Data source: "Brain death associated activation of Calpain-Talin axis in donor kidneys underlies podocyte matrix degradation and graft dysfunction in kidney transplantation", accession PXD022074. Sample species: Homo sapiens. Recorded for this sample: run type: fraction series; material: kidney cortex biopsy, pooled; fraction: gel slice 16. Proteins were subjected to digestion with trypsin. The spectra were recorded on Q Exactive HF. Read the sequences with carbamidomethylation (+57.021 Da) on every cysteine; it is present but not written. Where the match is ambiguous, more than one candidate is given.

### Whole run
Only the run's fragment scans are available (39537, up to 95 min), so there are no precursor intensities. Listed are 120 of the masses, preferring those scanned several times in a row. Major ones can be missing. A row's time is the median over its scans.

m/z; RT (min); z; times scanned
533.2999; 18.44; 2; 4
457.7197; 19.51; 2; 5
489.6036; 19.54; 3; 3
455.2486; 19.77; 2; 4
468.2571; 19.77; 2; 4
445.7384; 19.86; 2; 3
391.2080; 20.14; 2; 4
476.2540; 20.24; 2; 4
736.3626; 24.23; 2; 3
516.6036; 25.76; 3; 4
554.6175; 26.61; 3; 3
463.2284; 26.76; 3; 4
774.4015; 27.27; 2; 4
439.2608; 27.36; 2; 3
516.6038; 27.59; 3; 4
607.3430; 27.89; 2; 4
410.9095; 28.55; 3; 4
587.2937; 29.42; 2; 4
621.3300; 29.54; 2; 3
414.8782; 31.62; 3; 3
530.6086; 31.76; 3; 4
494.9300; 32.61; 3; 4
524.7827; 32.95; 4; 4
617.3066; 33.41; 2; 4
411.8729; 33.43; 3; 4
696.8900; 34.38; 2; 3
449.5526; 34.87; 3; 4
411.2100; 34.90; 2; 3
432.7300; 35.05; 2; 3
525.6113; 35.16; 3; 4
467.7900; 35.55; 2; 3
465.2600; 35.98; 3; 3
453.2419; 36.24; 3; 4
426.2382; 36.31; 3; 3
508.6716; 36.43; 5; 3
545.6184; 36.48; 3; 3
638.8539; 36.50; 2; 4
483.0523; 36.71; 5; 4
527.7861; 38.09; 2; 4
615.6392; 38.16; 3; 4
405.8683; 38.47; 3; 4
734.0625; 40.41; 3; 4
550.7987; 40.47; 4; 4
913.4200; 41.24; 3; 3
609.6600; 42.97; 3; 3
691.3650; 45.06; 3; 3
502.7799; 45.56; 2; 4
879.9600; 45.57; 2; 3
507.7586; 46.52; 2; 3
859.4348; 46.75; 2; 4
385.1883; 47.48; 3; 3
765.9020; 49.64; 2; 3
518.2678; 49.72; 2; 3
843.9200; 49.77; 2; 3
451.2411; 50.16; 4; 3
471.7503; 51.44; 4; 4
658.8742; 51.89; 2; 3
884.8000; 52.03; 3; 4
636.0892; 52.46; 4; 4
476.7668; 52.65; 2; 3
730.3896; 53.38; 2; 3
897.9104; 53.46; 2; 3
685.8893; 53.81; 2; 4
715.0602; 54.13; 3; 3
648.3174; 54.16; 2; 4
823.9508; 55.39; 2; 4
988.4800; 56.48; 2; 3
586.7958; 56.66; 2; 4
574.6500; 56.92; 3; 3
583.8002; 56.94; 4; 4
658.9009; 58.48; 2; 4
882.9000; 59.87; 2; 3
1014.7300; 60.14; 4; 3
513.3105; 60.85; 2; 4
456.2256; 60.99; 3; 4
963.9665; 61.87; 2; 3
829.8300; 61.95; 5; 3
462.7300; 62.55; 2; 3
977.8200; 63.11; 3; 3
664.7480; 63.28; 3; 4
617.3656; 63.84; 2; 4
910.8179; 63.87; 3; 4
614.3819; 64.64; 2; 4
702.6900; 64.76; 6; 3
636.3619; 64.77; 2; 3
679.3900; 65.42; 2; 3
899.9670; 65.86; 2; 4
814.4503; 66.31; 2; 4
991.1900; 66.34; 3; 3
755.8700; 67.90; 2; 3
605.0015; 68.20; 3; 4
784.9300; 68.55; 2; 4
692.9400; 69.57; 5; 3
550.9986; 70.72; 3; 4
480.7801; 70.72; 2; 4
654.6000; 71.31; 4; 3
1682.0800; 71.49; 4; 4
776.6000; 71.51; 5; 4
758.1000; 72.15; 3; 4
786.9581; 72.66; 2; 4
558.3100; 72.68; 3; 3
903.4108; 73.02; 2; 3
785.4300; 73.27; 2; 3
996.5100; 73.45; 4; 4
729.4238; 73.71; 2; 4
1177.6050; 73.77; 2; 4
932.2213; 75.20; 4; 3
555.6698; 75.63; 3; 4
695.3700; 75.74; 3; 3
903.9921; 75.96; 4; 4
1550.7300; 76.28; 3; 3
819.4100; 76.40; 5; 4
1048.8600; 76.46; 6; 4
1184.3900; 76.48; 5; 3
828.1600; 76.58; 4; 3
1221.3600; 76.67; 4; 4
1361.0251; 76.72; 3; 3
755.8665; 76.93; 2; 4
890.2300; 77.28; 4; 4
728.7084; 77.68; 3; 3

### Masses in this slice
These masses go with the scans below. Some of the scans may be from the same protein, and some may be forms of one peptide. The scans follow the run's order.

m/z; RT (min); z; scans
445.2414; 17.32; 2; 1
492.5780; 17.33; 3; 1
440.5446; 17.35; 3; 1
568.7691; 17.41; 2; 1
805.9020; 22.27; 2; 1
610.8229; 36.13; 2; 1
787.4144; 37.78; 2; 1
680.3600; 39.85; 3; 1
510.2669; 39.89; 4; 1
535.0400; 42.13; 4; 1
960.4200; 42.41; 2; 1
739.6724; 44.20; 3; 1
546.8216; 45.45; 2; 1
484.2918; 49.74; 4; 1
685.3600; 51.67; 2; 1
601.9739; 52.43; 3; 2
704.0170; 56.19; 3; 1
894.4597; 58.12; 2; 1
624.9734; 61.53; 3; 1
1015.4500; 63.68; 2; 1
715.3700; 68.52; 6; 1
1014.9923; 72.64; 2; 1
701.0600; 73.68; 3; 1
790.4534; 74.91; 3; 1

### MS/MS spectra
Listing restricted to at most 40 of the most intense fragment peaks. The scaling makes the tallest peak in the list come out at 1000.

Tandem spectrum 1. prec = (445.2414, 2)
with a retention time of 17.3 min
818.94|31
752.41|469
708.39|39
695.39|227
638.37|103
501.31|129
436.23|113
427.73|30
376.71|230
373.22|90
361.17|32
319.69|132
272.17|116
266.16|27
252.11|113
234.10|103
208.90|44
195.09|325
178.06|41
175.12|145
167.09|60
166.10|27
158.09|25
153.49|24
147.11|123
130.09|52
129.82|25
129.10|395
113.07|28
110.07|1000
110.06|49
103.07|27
Candidates:
* HGGHKTPR, firm, 99%
Source protein: 5'-AMP-activated protein kinase subunit beta-1 (PRKAB1, Q9Y478)
Interpreted peaks: immonium H at 110.07, y1-NH3 at 158.09, a2 at 167.09, y1 at 175.12, b2 at 195.09, b3-H2O at 234.10, b3 at 252.11, y2 at 272.17, y5^2 at 319.69, y3 at 373.22, y7^2 at 376.71, parent-H2O^2 at 436.23, y4 at 501.31, y5 at 638.37, y6 at 695.39, y7 at 752.41

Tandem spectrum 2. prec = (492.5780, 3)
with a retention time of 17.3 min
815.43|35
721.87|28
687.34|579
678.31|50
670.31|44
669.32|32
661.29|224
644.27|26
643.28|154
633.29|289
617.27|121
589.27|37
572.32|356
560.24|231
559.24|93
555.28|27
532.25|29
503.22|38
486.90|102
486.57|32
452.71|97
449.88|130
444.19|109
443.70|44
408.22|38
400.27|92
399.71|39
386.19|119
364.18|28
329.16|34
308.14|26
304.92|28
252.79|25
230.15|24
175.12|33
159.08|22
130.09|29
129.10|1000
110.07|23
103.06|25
Candidates:
* RDSSGGTKDGDRPK, good, 90%
Source protein: 5'-AMP-activated protein kinase subunit beta-1 (PRKAB1, Q9Y478)
Interpreted peaks: y1-H2O at 129.10, y1-NH3 at 130.09, internal GT at 159.08, internal TK at 230.15, internal GDR at 329.16, b8-H2O^2 at 386.19, y7-NH3^2 at 399.71, y3 at 400.27, y7^2 at 408.22, b9-H2O^2 at 443.70, b9-NH3^2 at 444.19, b9^2 at 452.71, parent-NH3^3 at 486.90, b5 at 503.22, a6 at 532.25, y5-NH3 at 555.28, b6 at 560.24, y5 at 572.32, a7 at 633.29, b7-H2O at 643.28, b7-NH3 at 644.27, b7 at 661.29, y6-H2O at 669.32, y6-NH3 at 670.31, y6 at 687.34, y7 at 815.43

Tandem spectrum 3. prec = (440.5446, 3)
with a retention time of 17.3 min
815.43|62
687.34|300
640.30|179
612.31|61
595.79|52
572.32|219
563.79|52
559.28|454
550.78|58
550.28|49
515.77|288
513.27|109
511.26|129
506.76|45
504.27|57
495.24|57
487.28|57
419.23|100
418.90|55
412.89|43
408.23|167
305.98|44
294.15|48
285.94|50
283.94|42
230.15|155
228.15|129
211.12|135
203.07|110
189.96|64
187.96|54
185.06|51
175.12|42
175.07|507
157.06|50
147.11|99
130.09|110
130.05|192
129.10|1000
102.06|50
Compared with scan 2, the neutral mass is about 156.10 Da lighter. The peaks in common include scan 2's y5, y6, y7 and y7^2.
Candidates:
* DSSGGTKDGDRPK, firm, 99%
Source protein: 5'-AMP-activated protein kinase subunit beta-1 (PRKAB1, Q9Y478)
Interpreted peaks: y1-H2O at 129.10, y1-NH3 at 130.09, y1 at 147.11, a2 at 175.07, b2-H2O at 185.06, b2 at 203.07, internal TK at 230.15, y7^2 at 408.23, y10-H2O^2 at 506.76, y10^2 at 515.77, y11-H2O^2 at 550.28, y11-NH3^2 at 550.78, y11^2 at 559.28, y5 at 572.32, y6 at 687.34, y7 at 815.43

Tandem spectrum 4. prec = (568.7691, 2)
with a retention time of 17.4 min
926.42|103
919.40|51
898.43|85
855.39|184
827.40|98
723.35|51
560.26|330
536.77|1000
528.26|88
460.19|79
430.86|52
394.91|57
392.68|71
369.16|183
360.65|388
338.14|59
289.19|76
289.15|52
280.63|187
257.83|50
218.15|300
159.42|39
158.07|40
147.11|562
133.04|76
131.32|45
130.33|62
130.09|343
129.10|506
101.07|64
Candidates:
* RAM[Oxidation]ANCQAAK, firm, 99%
Source protein: Fructose-bisphosphate aldolase B (ALDOB, P05062)
Interpreted peaks: immonium Q at 101.07, y1-H2O at 129.10, y1-NH3 at 130.09, immonium C(cam) at 133.04, y1 at 147.11, y2 at 218.15, b5^2 at 280.63, y3 at 289.19, b6^2 at 360.65, b8^2 at 460.19, parent-CH4SO^2 at 536.77, b5 at 560.26, b8-CH4SO at 855.39, b9-CH4SO at 926.42

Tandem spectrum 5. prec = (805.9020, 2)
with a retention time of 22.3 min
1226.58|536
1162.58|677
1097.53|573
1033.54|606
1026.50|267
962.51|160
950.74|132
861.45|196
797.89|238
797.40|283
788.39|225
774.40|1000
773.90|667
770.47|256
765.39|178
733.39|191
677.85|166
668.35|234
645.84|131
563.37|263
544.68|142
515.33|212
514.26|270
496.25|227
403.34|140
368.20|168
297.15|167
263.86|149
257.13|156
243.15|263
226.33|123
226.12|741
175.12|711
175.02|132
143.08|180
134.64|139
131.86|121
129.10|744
Candidates:
* AANKEATQEAFM[Oxidation]KR, firm, 99%
Source protein: Fructose-bisphosphate aldolase B (ALDOB, P05062)
Interpreted peaks: b2 at 143.08, y1 at 175.12, b3 at 257.13, b4-NH3 at 368.20, b5-H2O at 496.25, b5 at 514.26, y5 at 668.35, y11^2 at 677.85, parent-CH4SO^2 at 773.90, parent-CH4SO^2 M+1 at 774.40, y6 at 797.40, y7-CH4SO at 861.45, y8-CH4SO at 962.51, y8 at 1026.50, y9-CH4SO at 1033.54, y9 at 1097.53, y10 at 1226.58

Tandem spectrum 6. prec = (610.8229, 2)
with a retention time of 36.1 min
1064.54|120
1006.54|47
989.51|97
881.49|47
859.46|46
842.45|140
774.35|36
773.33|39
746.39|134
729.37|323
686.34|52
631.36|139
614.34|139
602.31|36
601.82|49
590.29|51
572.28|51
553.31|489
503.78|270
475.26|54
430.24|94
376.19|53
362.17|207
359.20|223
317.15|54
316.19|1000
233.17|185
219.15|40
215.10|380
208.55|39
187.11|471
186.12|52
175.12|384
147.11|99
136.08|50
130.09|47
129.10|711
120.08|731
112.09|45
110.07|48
Candidates:
* DVFIDSGGVRR, firm, 99%
Source protein: Queuosine 5'-phosphate N-glycosylase/hydrolase (QNG1, Q5T6V5)
Interpreted peaks: immonium R-NH3 at 112.09, immonium F at 120.08, y1 at 175.12, a2 at 187.11, b2 at 215.10, y6^2 at 316.19, b3 at 362.17, internal FID at 376.19, y8^2 at 430.24, b4 at 475.26, y9^2 at 503.78, y10^2 at 553.31, b5 at 590.29, parent-H2O^2 at 601.82, parent-NH3^2 at 602.31, y6-NH3 at 614.34, y6 at 631.36, y7-NH3 at 729.37, y7 at 746.39, y8-NH3 at 842.45, y9-NH3 at 989.51, y9 at 1006.54

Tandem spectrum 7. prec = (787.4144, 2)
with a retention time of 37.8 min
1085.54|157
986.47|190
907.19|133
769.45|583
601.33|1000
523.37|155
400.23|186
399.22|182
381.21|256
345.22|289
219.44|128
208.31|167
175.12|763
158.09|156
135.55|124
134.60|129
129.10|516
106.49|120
Candidates: unassigned

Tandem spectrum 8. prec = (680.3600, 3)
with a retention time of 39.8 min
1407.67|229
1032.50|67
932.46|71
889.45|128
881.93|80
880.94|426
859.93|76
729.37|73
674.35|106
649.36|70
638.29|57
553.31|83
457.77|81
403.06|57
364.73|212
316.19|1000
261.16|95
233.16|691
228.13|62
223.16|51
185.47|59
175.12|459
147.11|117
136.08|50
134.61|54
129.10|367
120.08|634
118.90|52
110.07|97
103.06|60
Candidates:
* FIAENSRDVFIDSGGVRR with an M+1 precursor, fair, 75%
Source protein: Queuosine 5'-phosphate N-glycosylase/hydrolase (QNG1, Q5T6V5), if the peptide is right
Interpreted peaks: immonium F at 120.08, y1 at 175.12, a2 at 233.16, b2 at 261.16, y6^2 at 316.19, y10^2 at 553.31, parent-NH3^3 at 674.35, y7-NH3 at 729.37, y16-NH3^2 at 880.94, y16^2 at 889.45, b17^2 at 932.46, b9 at 1032.50, b12 at 1407.67

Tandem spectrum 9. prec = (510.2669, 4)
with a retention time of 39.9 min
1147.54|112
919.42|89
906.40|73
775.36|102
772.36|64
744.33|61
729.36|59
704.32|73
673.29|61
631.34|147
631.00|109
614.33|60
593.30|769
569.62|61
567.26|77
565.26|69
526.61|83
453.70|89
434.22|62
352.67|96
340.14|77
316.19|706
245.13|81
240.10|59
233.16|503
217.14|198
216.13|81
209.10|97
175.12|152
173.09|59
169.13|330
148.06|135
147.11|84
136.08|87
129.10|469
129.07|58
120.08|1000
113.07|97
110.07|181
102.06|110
Candidates:
* FIAENSRDVFIDSGGVRR, good, 90%
Source protein: Queuosine 5'-phosphate N-glycosylase/hydrolase (QNG1, Q5T6V5)
Interpreted peaks: immonium E at 102.06, immonium F at 120.08, y1 at 175.12, a2 at 233.16, y6^2 at 316.19, y14^3 at 526.61, y15^3 at 569.62, y16^3 at 593.30, y6-NH3 at 614.33, y17^3 at 631.00, y17^3 M+1 at 631.34, y7-NH3 at 729.36

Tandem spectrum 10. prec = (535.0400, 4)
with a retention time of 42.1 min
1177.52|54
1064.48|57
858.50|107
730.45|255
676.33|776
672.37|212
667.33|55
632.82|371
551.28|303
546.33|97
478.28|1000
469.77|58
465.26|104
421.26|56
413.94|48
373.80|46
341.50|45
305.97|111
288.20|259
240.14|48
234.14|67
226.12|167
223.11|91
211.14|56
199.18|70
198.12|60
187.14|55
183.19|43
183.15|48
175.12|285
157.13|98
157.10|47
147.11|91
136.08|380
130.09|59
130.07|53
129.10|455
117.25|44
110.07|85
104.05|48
Candidates:
* LLKGEMLSYGDRQEVEIR with an M+1 precursor, good, 90%
Source protein: Queuosine 5'-phosphate N-glycosylase/hydrolase (QNG1, Q5T6V5)
Interpreted peaks: immonium M at 104.05, immonium Y at 136.08, y1 at 175.12, a2 at 199.18, y2 at 288.20, y7^2 at 465.26, y9^2 at 551.28, y10^2 at 632.82, y11-H2O^2 at 667.33, b6 at 672.37, y11^2 at 676.33

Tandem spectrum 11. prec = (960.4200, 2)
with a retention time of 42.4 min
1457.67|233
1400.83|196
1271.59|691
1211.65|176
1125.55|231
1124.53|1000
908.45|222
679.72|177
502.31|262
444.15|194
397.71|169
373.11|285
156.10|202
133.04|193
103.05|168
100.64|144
Candidates:
* ETCAWFTDNYEQARK with an M+1 precursor, good, 90%
Source protein: GDP-L-fucose synthase (GFUS, Q13630)
Interpreted peaks: immonium C(cam) at 133.04, b3-H2O at 373.11, b4-H2O at 444.15, y4 at 502.31, y7 at 908.45, y9 at 1124.53, y10 at 1271.59, y11 at 1457.67

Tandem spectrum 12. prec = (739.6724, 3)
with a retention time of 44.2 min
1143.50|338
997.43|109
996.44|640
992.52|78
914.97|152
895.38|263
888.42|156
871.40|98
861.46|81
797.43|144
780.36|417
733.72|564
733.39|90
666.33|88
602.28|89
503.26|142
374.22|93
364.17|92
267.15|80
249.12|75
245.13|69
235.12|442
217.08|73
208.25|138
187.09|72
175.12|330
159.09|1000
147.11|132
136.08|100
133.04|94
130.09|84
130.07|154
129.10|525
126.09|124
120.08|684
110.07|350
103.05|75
Candidates:
* QAVKETCAWFTDNYEQAR, firm, 99%
Source protein: GDP-L-fucose synthase (GFUS, Q13630)
Interpreted peaks: immonium F at 120.08, immonium C(cam) at 133.04, immonium Y at 136.08, immonium W at 159.09, y1 at 175.12, internal TD at 217.08, internal FT at 249.12, y3 at 374.22, y4 at 503.26, b10-H2O^2 at 602.28, y5 at 666.33, y6 at 780.36, b8-NH3 at 871.40, b8 at 888.42, y7 at 895.38, y8 at 996.44, y9 at 1143.50

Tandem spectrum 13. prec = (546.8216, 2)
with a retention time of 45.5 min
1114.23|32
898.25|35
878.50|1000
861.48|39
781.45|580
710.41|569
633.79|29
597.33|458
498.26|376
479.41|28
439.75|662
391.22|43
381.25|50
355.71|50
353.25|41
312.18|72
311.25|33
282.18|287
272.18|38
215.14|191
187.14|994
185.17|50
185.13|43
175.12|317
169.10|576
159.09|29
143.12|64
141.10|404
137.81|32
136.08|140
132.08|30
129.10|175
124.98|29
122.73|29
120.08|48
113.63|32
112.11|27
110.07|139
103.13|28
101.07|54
Candidates:
* TLPALVWHR, firm, 99%
Source protein: DENN domain-containing protein 10 (DENND10, Q8TCE6) (or a close relative)
Interpreted peaks: immonium H at 110.07, internal PA-CO at 141.10, immonium W at 159.09, internal PA at 169.10, y1 at 175.12, internal AL at 185.13, a2 at 187.14, b2 at 215.14, internal LPA at 282.18, y2 at 312.18, y5^2 at 355.71, internal PALV at 381.25, y6^2 at 391.22, y7^2 at 439.75, y3 at 498.26, y4 at 597.33, y5 at 710.41, y7-NH3 at 861.48, y7 at 878.50

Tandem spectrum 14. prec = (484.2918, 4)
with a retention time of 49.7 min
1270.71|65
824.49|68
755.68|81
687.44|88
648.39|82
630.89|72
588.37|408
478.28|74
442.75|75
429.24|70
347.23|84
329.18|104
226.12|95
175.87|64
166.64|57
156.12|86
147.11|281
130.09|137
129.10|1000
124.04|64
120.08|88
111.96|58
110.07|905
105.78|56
Candidates:
* GKDKLDQVIIHVGALSLK, good, 90%
Source protein: N-acetylneuraminate lyase (NPL, Q9BXD5)
Interpreted peaks: immonium H at 110.07, y1-H2O at 129.10, y1-NH3 at 130.09, y1 at 147.11, b6^2 at 329.18, y3 at 347.23, b4 at 429.24, b8^2 at 442.75, y6 at 588.37, y12-NH3^2 at 630.89, y7 at 687.44, y8 at 824.49

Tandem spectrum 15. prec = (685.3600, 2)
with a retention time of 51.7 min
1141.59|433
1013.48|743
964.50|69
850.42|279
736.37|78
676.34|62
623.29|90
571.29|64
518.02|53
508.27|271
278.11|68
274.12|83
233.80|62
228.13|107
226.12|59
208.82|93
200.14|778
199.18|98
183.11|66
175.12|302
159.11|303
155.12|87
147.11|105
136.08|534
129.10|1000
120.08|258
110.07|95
Candidates:
* NIKYNLDFWR with an M+1 precursor, firm, 99%
Source protein: GDP-L-fucose synthase (GFUS, Q13630)
Interpreted peaks: immonium F at 120.08, immonium Y at 136.08, y1 at 175.12, a2 at 200.14, b2 at 228.13, y3 at 508.27, y8^2 at 571.29, y4 at 623.29, parent-NH3^2 at 676.34, y5 at 736.37, y6 at 850.42, y7 at 1013.48, y8 at 1141.59

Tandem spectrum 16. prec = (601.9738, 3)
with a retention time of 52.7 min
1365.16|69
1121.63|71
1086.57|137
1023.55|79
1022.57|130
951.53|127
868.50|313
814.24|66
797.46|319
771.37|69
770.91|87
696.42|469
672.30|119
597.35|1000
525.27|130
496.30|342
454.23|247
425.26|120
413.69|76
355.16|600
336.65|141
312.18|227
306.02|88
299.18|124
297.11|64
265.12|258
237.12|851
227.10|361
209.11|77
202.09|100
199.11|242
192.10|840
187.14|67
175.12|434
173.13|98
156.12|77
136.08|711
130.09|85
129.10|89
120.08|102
Candidates:
* YTPEQVAM[Oxidation]ATVTALHR, firm, 99%
Source protein: Fructose-bisphosphate aldolase B (ALDOB, P05062)
Interpreted peaks: immonium Y at 136.08, y1 at 175.12, internal TP at 199.11, internal PE at 227.10, a2 at 237.12, b2 at 265.12, y5^2 at 299.18, y2 at 312.18, internal PEQ at 355.16, y3 at 425.26, internal PEQV at 454.23, y4 at 496.30, internal PEQVA at 525.27, y5 at 597.35, internal PEQVAM[Oxidation] at 672.30, y6 at 696.42, b7-H2O at 771.37, y7 at 797.46, y8 at 868.50, y9-CH4SO at 951.53, y10-CH4SO at 1022.57, y10 at 1086.57

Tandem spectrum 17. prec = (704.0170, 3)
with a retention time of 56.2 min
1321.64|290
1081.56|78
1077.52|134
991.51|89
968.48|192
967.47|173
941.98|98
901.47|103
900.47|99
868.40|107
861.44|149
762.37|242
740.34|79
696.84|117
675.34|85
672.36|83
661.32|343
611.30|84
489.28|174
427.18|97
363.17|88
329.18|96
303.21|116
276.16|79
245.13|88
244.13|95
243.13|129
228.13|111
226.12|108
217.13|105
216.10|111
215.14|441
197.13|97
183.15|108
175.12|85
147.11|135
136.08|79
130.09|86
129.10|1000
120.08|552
Candidates:
* EIFTNLAPFSEVSADGEKR, firm, 99%
Source protein: DENN domain-containing protein 10 (DENND10, Q8TCE6) (or a close relative)
Interpreted peaks: immonium F at 120.08, y1 at 175.12, a2 at 215.14, internal TN at 216.10, internal PF-CO at 217.13, internal NL at 228.13, b2 at 243.13, internal PF at 245.13, y2 at 303.21, internal TNL at 329.18, internal FTN at 363.17, y4 at 489.28, y12^2 at 661.32, y6 at 675.34, y13^2 at 696.84, y7 at 762.37, y8 at 861.44, b18^2 at 968.48, y10 at 1077.52, y12 at 1321.64

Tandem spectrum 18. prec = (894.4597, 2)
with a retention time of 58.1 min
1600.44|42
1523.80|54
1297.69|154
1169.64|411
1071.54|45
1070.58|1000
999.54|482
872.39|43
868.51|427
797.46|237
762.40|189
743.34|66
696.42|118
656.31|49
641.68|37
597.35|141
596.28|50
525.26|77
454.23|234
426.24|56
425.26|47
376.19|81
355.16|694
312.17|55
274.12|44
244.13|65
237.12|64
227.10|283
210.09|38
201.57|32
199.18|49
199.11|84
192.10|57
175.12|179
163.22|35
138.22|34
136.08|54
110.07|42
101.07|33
Against scan 16, this peptide measures about 15.99 Da lighter. Recurring here: scan 16's y1, y2, y3, y5, y6, y7 and y8. Moved by the same mass: scan 16's y10 to 1070.58.
Candidates:
* YTPEQVAMATVTALHR, firm, 99%
Source protein: Fructose-bisphosphate aldolase B (ALDOB, P05062)
Interpreted peaks: immonium Q at 101.07, immonium H at 110.07, immonium Y at 136.08, y1 at 175.12, internal TP at 199.11, internal PE at 227.10, a2 at 237.12, y2 at 312.17, internal PEQ at 355.16, y3 at 425.26, y8-NH3^2 at 426.24, internal PEQV at 454.23, internal PEQVA at 525.26, y5 at 597.35, internal PEQVAM at 656.31, y6 at 696.42, y14^2 at 762.40, y7 at 797.46, y8 at 868.51, y9 at 999.54, y10 at 1070.58, y11 at 1169.64, y12 at 1297.69, y14 at 1523.80

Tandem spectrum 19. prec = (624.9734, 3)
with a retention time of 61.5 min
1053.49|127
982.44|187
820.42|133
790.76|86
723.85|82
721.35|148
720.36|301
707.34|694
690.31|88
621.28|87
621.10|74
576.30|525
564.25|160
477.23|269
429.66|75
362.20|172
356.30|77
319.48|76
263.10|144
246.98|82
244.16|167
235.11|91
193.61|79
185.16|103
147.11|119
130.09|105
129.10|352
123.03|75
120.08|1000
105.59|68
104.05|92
Candidates:
* KTDFEVFDALMVDSQK, firm, 99%
Source protein: 5'-AMP-activated protein kinase subunit beta-1 (PRKAB1, Q9Y478)
Interpreted peaks: immonium M at 104.05, immonium F at 120.08, y1-H2O at 129.10, y1-NH3 at 130.09, y1 at 147.11, internal DF-CO at 235.11, internal DF at 263.10, y3 at 362.20, y4 at 477.23, y5 at 576.30, b5 at 621.28, y6-NH3 at 690.31, y6 at 707.34, b6 at 720.36, y7 at 820.42, b8 at 982.44, b9 at 1053.49

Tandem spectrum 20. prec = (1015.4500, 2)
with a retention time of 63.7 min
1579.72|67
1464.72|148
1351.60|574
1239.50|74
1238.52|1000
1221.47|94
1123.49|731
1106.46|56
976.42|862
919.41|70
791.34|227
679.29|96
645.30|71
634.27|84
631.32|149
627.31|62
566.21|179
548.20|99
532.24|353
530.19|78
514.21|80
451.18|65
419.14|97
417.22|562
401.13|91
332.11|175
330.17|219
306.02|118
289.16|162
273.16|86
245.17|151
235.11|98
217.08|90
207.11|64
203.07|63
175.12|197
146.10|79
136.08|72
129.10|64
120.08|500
Candidates:
* FSDTDLLDFGQCVDQNR, firm, 99%
Source protein: N-acetylneuraminate lyase (NPL, Q9BXD5)
Interpreted peaks: immonium F at 120.08, y1 at 175.12, internal SD at 203.07, a2 at 207.11, internal DT at 217.08, b2 at 235.11, y2 at 289.16, internal TDL at 330.17, internal DTD at 332.11, y3 at 417.22, internal SDTD at 419.14, b4 at 451.18, b5-H2O at 548.20, b5 at 566.21, y5 at 631.32, b6 at 679.29, y6 at 791.34, y7 at 919.41, y8 at 976.42, y9-NH3 at 1106.46, y9 at 1123.49, y10 at 1238.52, y11 at 1351.60, y13 at 1579.72

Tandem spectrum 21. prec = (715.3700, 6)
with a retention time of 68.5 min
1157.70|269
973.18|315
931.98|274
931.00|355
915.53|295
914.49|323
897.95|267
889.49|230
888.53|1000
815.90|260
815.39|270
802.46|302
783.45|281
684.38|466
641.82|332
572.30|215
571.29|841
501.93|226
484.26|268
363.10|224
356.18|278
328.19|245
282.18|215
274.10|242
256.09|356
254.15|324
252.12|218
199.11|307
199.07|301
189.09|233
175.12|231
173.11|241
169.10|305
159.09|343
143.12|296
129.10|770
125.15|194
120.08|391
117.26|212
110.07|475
Candidates:
* DTGISCDPALLPEPNHVMLNHLYALSIKDGVMVLSATHR with an M+2 precursor, tentative, 50%
* DTGISCDPALLPEPNHVMLN[Deamidated]HLYALSIKDGVMVLSATHR with an M+1 precursor, speculative, 5%
* DTGISCDPALLPEPN[Deamidated]HVMLNHLYALSIKDGVMVLSATHR with an M+1 precursor, speculative, 5%
Either deamidation, or the instrument picked a heavier isotope.
Source protein: 5'-AMP-activated protein kinase subunit beta-1 (PRKAB1, Q9Y478), if the peptide is right
Interpreted peaks (top candidate): immonium H at 110.07, y1 at 175.12, a2 at 189.09, b2-H2O at 199.07, b3-H2O at 256.09, b3 at 274.10, internal PAL at 282.18, internal SCD at 363.10, y4 at 484.26, y5 at 571.29, y6 at 684.38, y7 at 783.45, y8 at 914.49, y17^2 at 931.00

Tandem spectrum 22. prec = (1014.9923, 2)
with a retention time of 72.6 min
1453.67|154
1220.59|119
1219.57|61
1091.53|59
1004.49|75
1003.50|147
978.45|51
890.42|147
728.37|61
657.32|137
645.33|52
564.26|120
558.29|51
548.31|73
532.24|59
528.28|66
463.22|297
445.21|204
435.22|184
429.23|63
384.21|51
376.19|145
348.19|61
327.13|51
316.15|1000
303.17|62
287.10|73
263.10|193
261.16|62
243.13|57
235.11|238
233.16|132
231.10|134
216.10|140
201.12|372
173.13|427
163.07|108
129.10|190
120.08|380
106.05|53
Candidates:
* SLDFLSFTDLKDGNLEAGS, firm, 99%
Source protein: N-acetylneuraminate lyase (NPL, Q9BXD5)
Interpreted peaks: y1 at 106.05, immonium F at 120.08, y2 at 163.07, a2 at 173.13, b2 at 201.12, y3-H2O at 216.10, internal FL-CO at 233.16, internal SF at 235.11, internal LE at 243.13, internal FL at 261.16, internal DF at 263.10, internal DGN at 287.10, b3 at 316.15, internal FLS at 348.19, internal LDF at 376.19, a4 at 435.22, b4-H2O at 445.21, b4 at 463.22, b5-H2O at 558.29, y9 at 890.42, y10 at 1003.50, y12 at 1219.57, y14 at 1453.67

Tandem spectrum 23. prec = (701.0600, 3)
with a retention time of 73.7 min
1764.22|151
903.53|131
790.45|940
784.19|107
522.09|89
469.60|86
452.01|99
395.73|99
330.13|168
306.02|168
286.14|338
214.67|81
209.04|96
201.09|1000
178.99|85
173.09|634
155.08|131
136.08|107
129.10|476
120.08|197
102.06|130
Candidates:
* AEELLDGILDKIPTFQGLK with an M+1 precursor, tentative, 60%
Source protein: N-acetylneuraminate lyase (NPL, Q9BXD5), if the peptide is right
Interpreted peaks: immonium E at 102.06, immonium F at 120.08, y1-H2O at 129.10, a2 at 173.09, b2 at 201.09, internal LDG at 286.14, b3 at 330.13, y7^2 at 395.73, y7 at 790.45, y8 at 903.53

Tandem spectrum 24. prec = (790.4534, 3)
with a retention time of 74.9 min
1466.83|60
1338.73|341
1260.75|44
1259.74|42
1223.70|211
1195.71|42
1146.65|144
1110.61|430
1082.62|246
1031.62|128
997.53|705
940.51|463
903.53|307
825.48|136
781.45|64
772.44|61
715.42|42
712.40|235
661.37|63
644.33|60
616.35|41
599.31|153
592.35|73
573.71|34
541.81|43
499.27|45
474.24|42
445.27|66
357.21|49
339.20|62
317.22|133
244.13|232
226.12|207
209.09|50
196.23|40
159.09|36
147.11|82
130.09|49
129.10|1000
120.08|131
Candidates:
* IRAEELLDGILDKIPTFQGLK, firm, 99%
Source protein: N-acetylneuraminate lyase (NPL, Q9BXD5)
Interpreted peaks: immonium F at 120.08, y1-H2O at 129.10, y1-NH3 at 130.09, y1 at 147.11, internal DK at 244.13, y3 at 317.22, internal LDK at 357.21, y4 at 445.27, b9^2 at 499.27, y5 at 592.35, b5 at 599.31, b6 at 712.40, y13^2 at 715.42, y7-H2O at 772.44, b14-H2O^2 at 781.45, b7 at 825.48, y8 at 903.53, b8 at 940.51, b9 at 997.53, y9 at 1031.62, a10 at 1082.62, b10 at 1110.61, y10 at 1146.65, a11 at 1195.71, b11 at 1223.70, y11 at 1259.74, y11 M+1 at 1260.75, b12 at 1338.73, b13 at 1466.83

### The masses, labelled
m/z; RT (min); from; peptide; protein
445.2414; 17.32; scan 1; HGGHKTPR; PRKAB1
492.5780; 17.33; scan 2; RDSSGGTKDGDRPK; PRKAB1
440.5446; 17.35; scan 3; DSSGGTKDGDRPK; PRKAB1
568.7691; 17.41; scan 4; RAM[Oxidation]ANCQAAK; ALDOB
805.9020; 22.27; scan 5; AANKEATQEAFM[Oxidation]KR; ALDOB
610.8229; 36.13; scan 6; DVFIDSGGVRR; QNG1
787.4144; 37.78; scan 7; unassigned; -
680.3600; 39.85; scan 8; FIAENSRDVFIDSGGVRR with an M+1 precursor (uncertain); QNG1, if the peptide is right
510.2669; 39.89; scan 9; FIAENSRDVFIDSGGVRR; QNG1
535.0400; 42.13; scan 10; LLKGEMLSYGDRQEVEIR with an M+1 precursor; QNG1
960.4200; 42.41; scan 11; ETCAWFTDNYEQARK with an M+1 precursor; GFUS
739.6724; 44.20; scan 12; QAVKETCAWFTDNYEQAR; GFUS
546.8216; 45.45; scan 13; TLPALVWHR; DENND10 (or a close relative)
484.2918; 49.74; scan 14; GKDKLDQVIIHVGALSLK; NPL
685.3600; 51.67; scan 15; NIKYNLDFWR with an M+1 precursor; GFUS
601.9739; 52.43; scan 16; YTPEQVAM[Oxidation]ATVTALHR; ALDOB
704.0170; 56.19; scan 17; EIFTNLAPFSEVSADGEKR; DENND10 (or a close relative)
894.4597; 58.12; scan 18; YTPEQVAMATVTALHR; ALDOB
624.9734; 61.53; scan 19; KTDFEVFDALMVDSQK; PRKAB1
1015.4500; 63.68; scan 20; FSDTDLLDFGQCVDQNR; NPL
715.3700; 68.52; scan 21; DTGISCDPALLPEPNHVMLNHLYALSIKDGVMVLSATHR with an M+2 precursor (only a guess); PRKAB1, if the peptide is right
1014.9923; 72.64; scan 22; SLDFLSFTDLKDGNLEAGS; NPL
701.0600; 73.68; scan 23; AEELLDGILDKIPTFQGLK with an M+1 precursor (uncertain); NPL, if the peptide is right
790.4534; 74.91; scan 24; IRAEELLDGILDKIPTFQGLK; NPL

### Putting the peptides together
- Scans 1, 2, 3 and 19: 4 peptides of 5'-AMP-activated protein kinase subunit beta-1 (PRKAB1, Q9Y478). These scans cover residues 14-35 and 157-172 of its 270 residues. Scan 21 may belong here too.
- Scans 4, 5, 16 and 18: 3 peptides of Fructose-bisphosphate aldolase B (ALDOB, P05062). These scans cover residues 244-259 and 318-340 of its 364 residues.
- Scans 6, 9 and 10: 3 peptides of Queuosine 5'-phosphate N-glycosylase/hydrolase (QNG1, Q5T6V5). These scans cover residues 13-30 and 262-279 of its 341 residues. Scan 8 may belong here too.
- Scans 11, 12 and 15: 3 peptides of GDP-L-fucose synthase (GFUS, Q13630). These scans cover residues 79-88 and 303-321 of its 321 residues.
- Scans 13 and 17: 2 peptides of DENN domain-containing protein 10 (DENND10, Q8TCE6). These scans cover residues 199-207 and 307-325 of its 357 residues. Each could also come from a close relative.
- Scans 14, 20, 22 and 24: 4 peptides of N-acetylneuraminate lyase (NPL, Q9BXD5). These scans cover residues 74-91, 153-190 and 302-320 of its 320 residues. Scan 23 may belong here too.